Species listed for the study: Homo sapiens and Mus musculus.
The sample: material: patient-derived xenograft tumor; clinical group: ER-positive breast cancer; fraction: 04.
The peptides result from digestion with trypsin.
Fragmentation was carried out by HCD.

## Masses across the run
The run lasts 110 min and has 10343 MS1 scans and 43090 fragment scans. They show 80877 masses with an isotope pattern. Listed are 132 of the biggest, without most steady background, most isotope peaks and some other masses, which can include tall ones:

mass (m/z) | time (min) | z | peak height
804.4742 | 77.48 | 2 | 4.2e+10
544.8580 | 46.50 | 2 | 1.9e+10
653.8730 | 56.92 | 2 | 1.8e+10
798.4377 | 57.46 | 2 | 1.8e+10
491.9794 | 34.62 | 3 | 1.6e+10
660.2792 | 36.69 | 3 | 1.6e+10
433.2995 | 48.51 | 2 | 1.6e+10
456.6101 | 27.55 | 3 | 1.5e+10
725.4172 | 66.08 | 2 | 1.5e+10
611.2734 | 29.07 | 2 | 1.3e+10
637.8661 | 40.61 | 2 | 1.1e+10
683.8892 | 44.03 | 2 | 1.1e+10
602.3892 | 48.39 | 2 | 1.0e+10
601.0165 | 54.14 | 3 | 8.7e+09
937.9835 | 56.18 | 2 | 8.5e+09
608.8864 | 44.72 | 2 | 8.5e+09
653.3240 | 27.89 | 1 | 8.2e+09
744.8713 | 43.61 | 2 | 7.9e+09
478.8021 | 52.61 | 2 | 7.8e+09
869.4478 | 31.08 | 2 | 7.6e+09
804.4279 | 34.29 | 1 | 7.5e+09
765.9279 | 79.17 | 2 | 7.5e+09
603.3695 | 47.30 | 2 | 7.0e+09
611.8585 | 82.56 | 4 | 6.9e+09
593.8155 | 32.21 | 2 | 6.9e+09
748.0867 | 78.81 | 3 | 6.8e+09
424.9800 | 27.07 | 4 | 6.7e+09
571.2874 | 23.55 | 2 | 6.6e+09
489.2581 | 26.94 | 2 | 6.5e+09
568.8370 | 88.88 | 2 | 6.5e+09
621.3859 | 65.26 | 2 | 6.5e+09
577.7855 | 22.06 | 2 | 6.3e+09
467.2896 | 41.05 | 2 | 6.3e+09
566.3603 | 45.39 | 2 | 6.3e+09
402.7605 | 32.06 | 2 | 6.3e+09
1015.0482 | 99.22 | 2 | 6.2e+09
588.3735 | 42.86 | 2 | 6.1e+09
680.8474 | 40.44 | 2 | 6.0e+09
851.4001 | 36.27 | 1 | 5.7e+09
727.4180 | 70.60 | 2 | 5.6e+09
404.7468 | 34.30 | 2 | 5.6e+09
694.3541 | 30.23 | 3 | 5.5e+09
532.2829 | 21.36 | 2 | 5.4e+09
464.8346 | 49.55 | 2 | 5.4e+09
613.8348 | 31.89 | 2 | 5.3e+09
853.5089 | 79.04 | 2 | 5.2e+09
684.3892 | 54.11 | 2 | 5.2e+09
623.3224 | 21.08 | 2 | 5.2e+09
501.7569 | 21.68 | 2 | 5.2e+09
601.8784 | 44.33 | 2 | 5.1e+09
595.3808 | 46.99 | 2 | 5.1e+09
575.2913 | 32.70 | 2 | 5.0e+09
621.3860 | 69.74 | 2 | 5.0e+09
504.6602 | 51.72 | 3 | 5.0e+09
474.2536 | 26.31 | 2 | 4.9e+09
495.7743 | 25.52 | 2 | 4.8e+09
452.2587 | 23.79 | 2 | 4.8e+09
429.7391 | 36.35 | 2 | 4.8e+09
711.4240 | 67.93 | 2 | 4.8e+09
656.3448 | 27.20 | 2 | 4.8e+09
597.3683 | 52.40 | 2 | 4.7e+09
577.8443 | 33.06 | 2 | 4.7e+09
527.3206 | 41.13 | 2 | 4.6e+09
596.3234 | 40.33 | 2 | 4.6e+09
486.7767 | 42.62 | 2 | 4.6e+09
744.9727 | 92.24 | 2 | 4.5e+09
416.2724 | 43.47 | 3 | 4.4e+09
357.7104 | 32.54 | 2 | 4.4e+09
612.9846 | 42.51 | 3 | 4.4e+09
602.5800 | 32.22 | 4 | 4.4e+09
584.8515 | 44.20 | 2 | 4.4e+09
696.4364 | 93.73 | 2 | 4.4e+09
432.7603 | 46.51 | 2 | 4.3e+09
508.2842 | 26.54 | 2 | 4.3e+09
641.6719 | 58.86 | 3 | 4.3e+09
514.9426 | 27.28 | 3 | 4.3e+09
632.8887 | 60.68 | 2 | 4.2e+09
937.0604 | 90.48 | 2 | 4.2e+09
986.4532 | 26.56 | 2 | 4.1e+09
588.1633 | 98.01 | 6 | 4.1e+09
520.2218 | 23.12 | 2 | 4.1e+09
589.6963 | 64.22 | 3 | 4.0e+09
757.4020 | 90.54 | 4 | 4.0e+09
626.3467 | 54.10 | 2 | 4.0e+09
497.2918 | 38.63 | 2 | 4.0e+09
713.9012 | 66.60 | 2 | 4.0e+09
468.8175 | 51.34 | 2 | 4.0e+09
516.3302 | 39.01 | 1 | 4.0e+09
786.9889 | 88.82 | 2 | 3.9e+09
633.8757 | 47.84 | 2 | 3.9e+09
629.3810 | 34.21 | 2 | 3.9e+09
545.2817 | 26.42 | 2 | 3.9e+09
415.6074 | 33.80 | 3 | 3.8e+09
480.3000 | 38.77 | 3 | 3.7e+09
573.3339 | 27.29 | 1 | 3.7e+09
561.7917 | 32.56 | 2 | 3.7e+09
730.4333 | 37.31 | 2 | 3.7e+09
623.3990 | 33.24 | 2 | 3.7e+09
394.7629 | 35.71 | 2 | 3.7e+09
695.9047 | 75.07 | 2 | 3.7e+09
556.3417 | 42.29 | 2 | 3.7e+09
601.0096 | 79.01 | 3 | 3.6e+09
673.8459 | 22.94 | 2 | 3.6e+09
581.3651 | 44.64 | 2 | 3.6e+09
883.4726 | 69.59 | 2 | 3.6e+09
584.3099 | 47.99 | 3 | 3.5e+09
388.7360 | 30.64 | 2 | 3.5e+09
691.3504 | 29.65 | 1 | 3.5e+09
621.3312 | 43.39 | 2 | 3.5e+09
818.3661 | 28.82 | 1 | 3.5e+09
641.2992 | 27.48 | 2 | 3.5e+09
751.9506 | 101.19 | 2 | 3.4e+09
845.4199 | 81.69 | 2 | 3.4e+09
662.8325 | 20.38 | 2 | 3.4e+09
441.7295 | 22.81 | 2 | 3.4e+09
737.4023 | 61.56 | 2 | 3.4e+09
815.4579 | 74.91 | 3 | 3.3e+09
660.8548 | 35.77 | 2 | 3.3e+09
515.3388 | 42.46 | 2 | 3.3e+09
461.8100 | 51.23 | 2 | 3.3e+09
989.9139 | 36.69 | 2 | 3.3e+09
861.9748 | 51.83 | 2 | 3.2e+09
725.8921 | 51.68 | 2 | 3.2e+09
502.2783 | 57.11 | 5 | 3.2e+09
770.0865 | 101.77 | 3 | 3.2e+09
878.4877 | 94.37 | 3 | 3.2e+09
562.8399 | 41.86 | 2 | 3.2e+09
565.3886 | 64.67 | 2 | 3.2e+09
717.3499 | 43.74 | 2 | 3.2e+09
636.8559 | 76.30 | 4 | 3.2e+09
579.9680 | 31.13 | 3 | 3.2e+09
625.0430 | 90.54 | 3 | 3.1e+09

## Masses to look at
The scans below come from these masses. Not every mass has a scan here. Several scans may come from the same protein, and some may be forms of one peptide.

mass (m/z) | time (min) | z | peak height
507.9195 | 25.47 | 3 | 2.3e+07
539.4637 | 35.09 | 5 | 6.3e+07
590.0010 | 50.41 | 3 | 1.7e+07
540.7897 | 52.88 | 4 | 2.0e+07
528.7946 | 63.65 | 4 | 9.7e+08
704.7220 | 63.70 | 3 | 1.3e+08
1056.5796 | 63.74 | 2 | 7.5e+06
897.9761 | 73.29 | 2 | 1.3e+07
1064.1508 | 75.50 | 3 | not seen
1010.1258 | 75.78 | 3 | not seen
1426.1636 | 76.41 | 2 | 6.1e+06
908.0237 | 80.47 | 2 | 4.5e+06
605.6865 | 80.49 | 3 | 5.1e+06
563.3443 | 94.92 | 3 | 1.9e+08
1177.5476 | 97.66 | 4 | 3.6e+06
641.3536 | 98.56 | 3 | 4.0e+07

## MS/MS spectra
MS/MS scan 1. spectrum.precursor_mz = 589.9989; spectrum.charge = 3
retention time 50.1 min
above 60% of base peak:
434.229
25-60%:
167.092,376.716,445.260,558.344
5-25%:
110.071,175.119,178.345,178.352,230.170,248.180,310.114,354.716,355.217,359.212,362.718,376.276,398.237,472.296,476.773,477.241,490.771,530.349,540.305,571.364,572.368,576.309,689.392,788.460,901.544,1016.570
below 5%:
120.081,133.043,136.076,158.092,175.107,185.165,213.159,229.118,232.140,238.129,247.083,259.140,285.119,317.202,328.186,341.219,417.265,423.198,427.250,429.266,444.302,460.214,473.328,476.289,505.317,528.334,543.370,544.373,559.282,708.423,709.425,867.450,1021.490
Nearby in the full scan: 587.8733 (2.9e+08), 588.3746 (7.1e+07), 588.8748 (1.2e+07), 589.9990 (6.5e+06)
Sequence: [+229.1629]-SQIH[+57.0215]DIVLVGGSTR (confidence 90%)
Protein: Heat shock cognate 71 kDa protein (HSPA8, P11142, Homo sapiens)
Explained peaks: 110.071 -> immonium H, 158.092 -> y1-NH3, 175.119 -> y1, 185.165 -> int. IV-CO, 213.159 -> int. IV, 229.118 -> int. DI, 230.170 -> cleaved tag, 259.140 -> y2-NH3, 310.114 -> int. H[+57.0215]D, 317.202 -> b1, 328.186 -> int. DIV, 376.716 -> b4^2, 417.265 -> a2, 423.198 -> int. IH[+57.0215]D, 427.250 -> b2-H2O, 434.229 -> b5^2, 445.260 -> b2, 460.214 -> y5-NH3, 477.241 -> y5, 490.771 -> b6^2, 530.349 -> a3, 540.305 -> b7^2, 558.344 -> b3, 559.282 -> y6-NH3, 576.309 -> y6, 689.392 -> y7, 788.460 -> y8, 867.450 -> b5, 901.544 -> y9, 1016.570 -> y10

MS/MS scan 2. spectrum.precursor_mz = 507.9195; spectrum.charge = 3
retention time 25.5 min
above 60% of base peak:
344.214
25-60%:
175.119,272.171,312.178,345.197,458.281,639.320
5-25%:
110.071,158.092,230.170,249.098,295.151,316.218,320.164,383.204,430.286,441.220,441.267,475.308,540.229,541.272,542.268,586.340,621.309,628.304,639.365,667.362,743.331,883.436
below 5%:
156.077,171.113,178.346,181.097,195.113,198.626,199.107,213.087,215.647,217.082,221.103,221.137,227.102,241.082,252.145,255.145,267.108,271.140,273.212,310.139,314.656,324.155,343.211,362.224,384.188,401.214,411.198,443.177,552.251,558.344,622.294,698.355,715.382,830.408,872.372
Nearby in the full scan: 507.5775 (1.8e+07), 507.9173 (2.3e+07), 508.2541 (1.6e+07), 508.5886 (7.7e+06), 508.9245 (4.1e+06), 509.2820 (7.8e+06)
Sequence: [+229.1629]-NPPETDPTEHR (confidence 99%)
Protein: Carboxylic ester hydrolase (Ces1b, D3Z5G7, Mus musculus)
Explained peaks: 110.071 -> immonium H, 158.092 -> y1-NH3, 171.113 -> int. PT-CO, 175.119 -> y1, 181.097 -> int. PT-H2O, 195.113 -> int. PP, 199.107 -> int. PT, 213.087 -> int. DP, 217.082 -> int. TD, 227.102 -> int. PE, 230.170 -> cleaved tag, 249.098 -> int. EH-H2O, 267.108 -> int. EH, 295.151 -> y2-NH3, 312.178 -> y2, 316.218 -> a1, 320.164 -> y5^2, 324.155 -> int. PPE, 344.214 -> b1, 441.220 -> y3, 441.267 -> b2, 443.177 -> int. PETD, 540.229 -> int. PPETD, 542.268 -> y4, 621.309 -> y5-H2O, 622.294 -> y5-NH3, 639.320 -> y5, 639.365 -> a4, 667.362 -> b4, 883.436 -> b6

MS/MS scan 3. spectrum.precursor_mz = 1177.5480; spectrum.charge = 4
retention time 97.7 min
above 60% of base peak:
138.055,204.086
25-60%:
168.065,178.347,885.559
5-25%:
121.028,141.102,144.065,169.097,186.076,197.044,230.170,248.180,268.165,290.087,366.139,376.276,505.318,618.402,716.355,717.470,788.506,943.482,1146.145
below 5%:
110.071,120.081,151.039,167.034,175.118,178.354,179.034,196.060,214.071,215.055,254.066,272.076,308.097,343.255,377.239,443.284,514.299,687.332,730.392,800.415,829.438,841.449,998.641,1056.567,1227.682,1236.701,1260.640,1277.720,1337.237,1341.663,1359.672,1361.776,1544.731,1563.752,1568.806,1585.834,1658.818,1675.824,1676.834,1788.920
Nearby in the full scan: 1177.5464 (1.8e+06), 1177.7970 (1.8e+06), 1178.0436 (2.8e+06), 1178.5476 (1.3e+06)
Sequence: unknown

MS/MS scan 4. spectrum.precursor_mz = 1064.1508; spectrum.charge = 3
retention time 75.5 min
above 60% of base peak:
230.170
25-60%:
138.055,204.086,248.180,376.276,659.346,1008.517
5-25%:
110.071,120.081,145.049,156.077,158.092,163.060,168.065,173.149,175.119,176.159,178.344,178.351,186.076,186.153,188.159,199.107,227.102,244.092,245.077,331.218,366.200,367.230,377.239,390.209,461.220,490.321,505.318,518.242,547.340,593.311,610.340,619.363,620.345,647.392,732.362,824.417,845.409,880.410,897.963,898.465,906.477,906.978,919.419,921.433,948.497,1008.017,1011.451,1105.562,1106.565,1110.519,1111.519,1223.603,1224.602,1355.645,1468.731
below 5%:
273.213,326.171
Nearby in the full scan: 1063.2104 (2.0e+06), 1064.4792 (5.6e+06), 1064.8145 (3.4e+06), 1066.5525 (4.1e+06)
Sequence: [+229.1629]-N[+1378.4757]YSIFLADINQER (confidence 90%)
Protein: Palmitoyl-protein thioesterase 1 (Ppt1, O88531, Mus musculus)
Explained peaks: 120.081 -> immonium F, 138.055 -> HexNAc fragment oxonium, 158.092 -> y1-NH3, 168.065 -> HexNAc-2H2O oxonium, 175.119 -> y1, 186.076 -> HexNAc-H2O oxonium, 204.086 -> HexNAc oxonium, 230.170 -> cleaved tag, 659.346 -> y5, 845.409 -> y7, 906.477 -> Y0^2, 906.978 -> Y0^2 M+1, 1008.017 -> Y1^2, 1008.517 -> Y1^2 M+1, 1105.562 -> y9, 1106.565 -> y9 M+1, 1468.731 -> y12

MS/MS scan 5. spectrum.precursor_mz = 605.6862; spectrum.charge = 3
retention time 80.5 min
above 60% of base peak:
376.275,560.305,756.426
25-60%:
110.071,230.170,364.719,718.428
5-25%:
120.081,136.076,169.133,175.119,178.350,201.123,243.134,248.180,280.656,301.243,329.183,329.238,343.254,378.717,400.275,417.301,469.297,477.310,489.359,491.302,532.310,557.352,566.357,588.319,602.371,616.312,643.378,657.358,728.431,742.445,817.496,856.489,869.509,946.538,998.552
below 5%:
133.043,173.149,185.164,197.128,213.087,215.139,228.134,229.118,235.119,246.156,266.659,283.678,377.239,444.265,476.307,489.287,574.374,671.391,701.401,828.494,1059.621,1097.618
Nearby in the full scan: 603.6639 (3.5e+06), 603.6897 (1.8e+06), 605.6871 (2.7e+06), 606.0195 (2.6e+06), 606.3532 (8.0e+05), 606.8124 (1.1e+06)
Sequence: [+229.1629]-VAC[+57.0215]PVIEVINDK[+229.1629] (confidence 99%)
Protein: Polypeptide N-acetylgalactosaminyltransferase 5 (GALNT5, Q7Z7M9, Homo sapiens)
Explained peaks: 133.043 -> immonium C(cam), 169.133 -> int. PV-CO, 197.128 -> int. PV, 201.123 -> int. EV-CO, 215.139 -> int. IE-CO, 228.134 -> int. IN, 229.118 -> int. EV, 230.170 -> cleaved tag, 243.134 -> int. IE, 246.156 -> y2^2, 301.243 -> a1, 329.238 -> b1, 376.275 -> y1, 400.275 -> b2, 491.302 -> y2, 532.310 -> a3, 560.305 -> b3, 588.319 -> y3-NH3, 657.358 -> b4, 701.401 -> y4-NH3, 718.428 -> y4, 728.431 -> a5, 756.426 -> b5, 817.496 -> y5, 869.509 -> b6, 946.538 -> y6, 998.552 -> b7, 1059.621 -> y7, 1097.618 -> b8

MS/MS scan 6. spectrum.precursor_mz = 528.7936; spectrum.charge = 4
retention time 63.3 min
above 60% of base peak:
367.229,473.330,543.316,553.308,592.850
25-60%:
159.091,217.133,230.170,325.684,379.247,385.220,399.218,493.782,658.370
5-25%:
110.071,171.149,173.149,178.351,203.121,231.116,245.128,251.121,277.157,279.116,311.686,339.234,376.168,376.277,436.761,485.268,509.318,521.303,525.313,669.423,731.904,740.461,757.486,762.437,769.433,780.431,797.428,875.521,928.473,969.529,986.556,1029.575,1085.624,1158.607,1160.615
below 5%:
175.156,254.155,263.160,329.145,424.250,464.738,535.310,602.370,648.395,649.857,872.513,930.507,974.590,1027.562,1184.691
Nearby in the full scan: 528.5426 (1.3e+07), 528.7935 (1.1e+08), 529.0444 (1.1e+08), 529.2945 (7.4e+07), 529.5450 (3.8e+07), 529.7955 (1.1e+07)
Sequence: [+229.1629]-HWPFMVVNDAGRPK[+229.1629] (confidence 99%)
Protein: Heat shock cognate 71 kDa protein (HSPA8, P11142, Homo sapiens)
Explained peaks: 110.071 -> immonium H, 159.091 -> immonium W, 203.121 -> int. MV-CO, 217.133 -> int. PF-CO, 230.170 -> cleaved tag, 231.116 -> int. MV, 245.128 -> int. PF, 251.121 -> int. FM-CO, 277.157 -> b2^2, 279.116 -> int. FM, 325.684 -> b3^2, 329.145 -> int. VND, 339.234 -> a1, 367.229 -> b1, 376.168 -> int. PFM, 376.277 -> y1, 379.247 -> y5^2, 399.218 -> b4^2, 436.761 -> y6^2, 464.738 -> b5^2, 473.330 -> y2, 485.268 -> y7-NH3^2, 493.782 -> y7^2, 525.313 -> a2, 543.316 -> y8^2, 553.308 -> b2, 592.850 -> y9^2, 649.857 -> y10-NH3^2, 658.370 -> y10^2, 669.423 -> y4-NH3, 731.904 -> y11^2, 740.461 -> y5-NH3, 757.486 -> y5, 769.433 -> a4, 780.431 -> y12^2, 797.428 -> b4, 872.513 -> y6, 928.473 -> b5, 969.529 -> y7-NH3, 986.556 -> y7, 1085.624 -> y8, 1184.691 -> y9
Probably mixed in: [+229.1629]-FGTINIVHPK[+229.1629] (3+, m/z 528.66): 535.310 -> b3, 648.395 -> b4, 762.437 -> b5, 875.521 -> b6, 974.590 -> b7

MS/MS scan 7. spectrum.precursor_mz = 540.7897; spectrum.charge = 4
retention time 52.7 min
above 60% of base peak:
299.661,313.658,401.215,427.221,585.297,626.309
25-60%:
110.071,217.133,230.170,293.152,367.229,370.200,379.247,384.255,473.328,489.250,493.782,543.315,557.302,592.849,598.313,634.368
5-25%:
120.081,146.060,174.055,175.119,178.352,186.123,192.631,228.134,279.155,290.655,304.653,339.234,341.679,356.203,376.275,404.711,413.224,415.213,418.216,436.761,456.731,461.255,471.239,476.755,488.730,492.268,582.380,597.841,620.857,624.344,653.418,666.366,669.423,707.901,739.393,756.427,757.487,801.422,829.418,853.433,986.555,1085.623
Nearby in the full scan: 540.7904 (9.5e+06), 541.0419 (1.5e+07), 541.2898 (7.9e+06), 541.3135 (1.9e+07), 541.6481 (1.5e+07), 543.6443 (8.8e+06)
Against scan 6, the neutral mass is about 47.98 Da heavier. The peaks in common include scan 6's y5, y5^2, y6^2, y7, y7^2, y8, y8^2 and y9^2. Moved by the same mass, divided by the ion's charge: scan 6's b5^2 to 488.730.
Sequence: [+229.1629]-HW[+31.9898]PFM[+15.9949]VVNDAGRPK[+229.1629] (confidence 90%)
Protein: Heat shock cognate 71 kDa protein (HSPA8, P11142, Homo sapiens)
Explained peaks: 110.071 -> immonium H, 120.081 -> immonium F, 230.170 -> cleaved tag, 293.152 -> b2^2, 339.234 -> a1, 341.679 -> b3^2, 367.229 -> b1, 376.275 -> y1, 379.247 -> y5^2, 415.213 -> b4^2, 436.761 -> y6^2, 473.328 -> y2, 488.730 -> b5^2, 493.782 -> y7^2, 543.315 -> y8^2, 557.302 -> a2, 585.297 -> b2, 592.849 -> y9^2, 634.368 -> y10-CH4SO^2, 666.366 -> y10^2, 669.423 -> y4-NH3, 757.487 -> y5, 801.422 -> a4, 829.418 -> b4, 986.555 -> y7, 1085.623 -> y8

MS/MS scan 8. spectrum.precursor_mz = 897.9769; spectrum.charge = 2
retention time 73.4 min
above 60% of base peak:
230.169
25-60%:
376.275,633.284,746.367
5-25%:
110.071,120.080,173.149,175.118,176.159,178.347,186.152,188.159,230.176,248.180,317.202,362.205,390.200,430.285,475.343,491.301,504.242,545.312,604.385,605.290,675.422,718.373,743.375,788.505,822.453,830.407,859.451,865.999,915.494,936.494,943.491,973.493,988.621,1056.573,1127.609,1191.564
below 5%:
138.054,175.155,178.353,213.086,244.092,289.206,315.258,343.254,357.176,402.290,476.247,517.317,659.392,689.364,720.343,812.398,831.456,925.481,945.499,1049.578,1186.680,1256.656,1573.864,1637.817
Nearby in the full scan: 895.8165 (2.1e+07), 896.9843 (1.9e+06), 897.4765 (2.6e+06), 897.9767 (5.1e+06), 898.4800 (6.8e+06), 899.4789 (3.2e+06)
Sequence: [+229.1629]-C[+57.0215]NEIINW[+31.9898]LDK[+229.1629] (confidence 90%)
Protein: Heat shock cognate 71 kDa protein (HSPA8, P11142, Homo sapiens)
Explained peaks: 230.169 -> cleaved tag, 357.176 -> int. NEI, 362.205 -> a1, 376.275 -> y1, 390.200 -> b1, 476.247 -> a2, 491.301 -> y2, 504.242 -> b2, 604.385 -> y3, 605.290 -> a3, 633.284 -> b3, 718.373 -> a4, 746.367 -> b4, 822.453 -> y4, 831.456 -> a5, 859.451 -> b5, 936.494 -> y5, 945.499 -> a6, 973.493 -> b6, 1049.578 -> y6, 1191.564 -> b7

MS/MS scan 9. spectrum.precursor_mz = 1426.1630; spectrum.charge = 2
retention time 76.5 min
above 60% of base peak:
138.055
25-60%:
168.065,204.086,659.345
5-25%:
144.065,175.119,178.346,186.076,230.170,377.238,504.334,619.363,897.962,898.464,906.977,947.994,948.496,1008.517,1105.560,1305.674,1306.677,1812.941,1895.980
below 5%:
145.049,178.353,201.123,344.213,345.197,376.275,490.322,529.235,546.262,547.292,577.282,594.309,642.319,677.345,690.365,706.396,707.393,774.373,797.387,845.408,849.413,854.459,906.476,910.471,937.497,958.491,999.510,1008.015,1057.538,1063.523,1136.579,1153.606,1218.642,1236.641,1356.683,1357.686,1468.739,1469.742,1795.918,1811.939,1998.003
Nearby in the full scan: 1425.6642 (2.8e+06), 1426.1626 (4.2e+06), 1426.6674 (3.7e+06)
Sequence: [+229.1629]-NYSIFLADINQER carrying about 1038 Da of N-glycan of unsettled composition, taking the precursor as the M+1 isotope peak (confidence 90%)
Protein: Palmitoyl-protein thioesterase 1 (Ppt1, O88531, Mus musculus)
Explained peaks: 138.055 -> HexNAc fragment oxonium, 144.065 -> HexNAc fragment oxonium, 168.065 -> HexNAc-2H2O oxonium, 175.119 -> y1, 186.076 -> HexNAc-H2O oxonium, 201.123 -> int. SI, 204.086 -> HexNAc oxonium, 230.170 -> cleaved tag, 344.213 -> b1, 529.235 -> y4-NH3, 546.262 -> y4, 577.282 -> b3-NH3, 594.309 -> b3, 642.319 -> y5-NH3, 659.345 -> y5, 690.365 -> b4-NH3, 707.393 -> b4, 774.373 -> y6, 845.408 -> y7, 854.459 -> b5, 906.476 -> Y0^2, 906.977 -> Y0^2 M+1, 958.491 -> y8, 1008.015 -> Y1^2, 1008.517 -> Y1^2 M+1, 1105.560 -> y9, 1136.579 -> b8-NH3, 1153.606 -> b8, 1218.642 -> y10, 1305.674 -> y11, 1306.677 -> y11 M+1, 1468.739 -> y12, 1469.742 -> y12 M+1, 1811.939 -> Y0, 1812.941 -> Y0 M+1

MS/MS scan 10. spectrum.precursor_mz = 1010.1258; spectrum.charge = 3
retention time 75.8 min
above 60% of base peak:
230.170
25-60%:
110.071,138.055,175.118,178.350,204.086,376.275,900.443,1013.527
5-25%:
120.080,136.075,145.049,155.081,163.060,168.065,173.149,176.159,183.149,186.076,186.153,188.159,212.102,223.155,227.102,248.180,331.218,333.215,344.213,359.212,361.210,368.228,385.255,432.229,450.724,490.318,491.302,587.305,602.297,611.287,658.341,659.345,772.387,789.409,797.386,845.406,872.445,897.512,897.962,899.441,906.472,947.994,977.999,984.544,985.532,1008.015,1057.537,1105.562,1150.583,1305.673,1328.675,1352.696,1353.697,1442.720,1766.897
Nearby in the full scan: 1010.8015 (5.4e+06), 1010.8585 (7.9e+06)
Sequence: [+229.1629]-N[+1216.4229]YSIFLADINQER (confidence 90%)
Protein: Palmitoyl-protein thioesterase 1 (Ppt1, O88531, Mus musculus)
Explained peaks: 120.080 -> immonium F, 136.075 -> immonium Y, 138.055 -> HexNAc fragment oxonium, 168.065 -> HexNAc-2H2O oxonium, 175.118 -> y1, 186.076 -> HexNAc-H2O oxonium, 204.086 -> HexNAc oxonium, 230.170 -> cleaved tag, 344.213 -> b1, 659.345 -> y5, 845.406 -> y7, 906.472 -> Y0^2, 1008.015 -> Y1^2, 1105.562 -> y9, 1305.673 -> y11

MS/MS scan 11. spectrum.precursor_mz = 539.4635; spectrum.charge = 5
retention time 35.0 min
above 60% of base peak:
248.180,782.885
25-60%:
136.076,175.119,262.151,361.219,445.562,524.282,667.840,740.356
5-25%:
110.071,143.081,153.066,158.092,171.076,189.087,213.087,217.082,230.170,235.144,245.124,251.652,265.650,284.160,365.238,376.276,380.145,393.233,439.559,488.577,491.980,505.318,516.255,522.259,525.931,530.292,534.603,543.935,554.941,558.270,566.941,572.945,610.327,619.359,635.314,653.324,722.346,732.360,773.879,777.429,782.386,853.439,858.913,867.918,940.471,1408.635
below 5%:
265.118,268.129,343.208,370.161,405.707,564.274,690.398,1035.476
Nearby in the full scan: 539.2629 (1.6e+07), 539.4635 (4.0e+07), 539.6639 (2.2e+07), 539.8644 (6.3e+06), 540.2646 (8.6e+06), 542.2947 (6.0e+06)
Sequence: unknown

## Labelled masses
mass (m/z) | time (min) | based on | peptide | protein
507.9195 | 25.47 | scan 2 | [+229.1629]-NPPETDPTEHR | Ces1b
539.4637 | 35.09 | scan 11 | unknown | -
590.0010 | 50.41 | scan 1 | [+229.1629]-SQIH[+57.0215]DIVLVGGSTR | HSPA8
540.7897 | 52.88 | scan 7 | [+229.1629]-HW[+31.9898]PFM[+15.9949]VVNDAGRPK[+229.1629] | HSPA8
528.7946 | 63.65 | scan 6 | [+229.1629]-HWPFMVVNDAGRPK[+229.1629] | HSPA8
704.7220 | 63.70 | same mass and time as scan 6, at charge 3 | [+229.1629]-HWPFMVVNDAGRPK[+229.1629] | HSPA8
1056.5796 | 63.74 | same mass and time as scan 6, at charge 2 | [+229.1629]-HWPFMVVNDAGRPK[+229.1629] | HSPA8
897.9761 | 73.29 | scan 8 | [+229.1629]-C[+57.0215]NEIINW[+31.9898]LDK[+229.1629] | HSPA8
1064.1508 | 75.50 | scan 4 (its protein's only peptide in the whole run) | [+229.1629]-N[+1378.4757]YSIFLADINQER | Ppt1 (rests on one peptide)
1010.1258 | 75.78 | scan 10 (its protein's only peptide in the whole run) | [+229.1629]-N[+1216.4229]YSIFLADINQER | Ppt1 (rests on one peptide)
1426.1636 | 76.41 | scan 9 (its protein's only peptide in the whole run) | [+229.1629]-NYSIFLADINQER with an N-glycan of about 1038 Da, composition not settled, taking the precursor as the M+1 isotope peak | Ppt1 (rests on one peptide)
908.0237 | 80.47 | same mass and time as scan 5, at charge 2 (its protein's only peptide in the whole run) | [+229.1629]-VAC[+57.0215]PVIEVINDK[+229.1629] | GALNT5 (rests on one peptide)
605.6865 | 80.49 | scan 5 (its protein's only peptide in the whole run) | [+229.1629]-VAC[+57.0215]PVIEVINDK[+229.1629] | GALNT5 (rests on one peptide)
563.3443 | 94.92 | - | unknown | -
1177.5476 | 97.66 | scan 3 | unknown | -
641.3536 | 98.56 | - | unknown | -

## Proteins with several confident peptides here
- Scans 1, 6, 7 and 8: 3 peptides of Heat shock cognate 71 kDa protein (HSPA8, P11142, Homo sapiens). These scans cover residues 89-102, 329-342 and 574-583 of its 646 residues.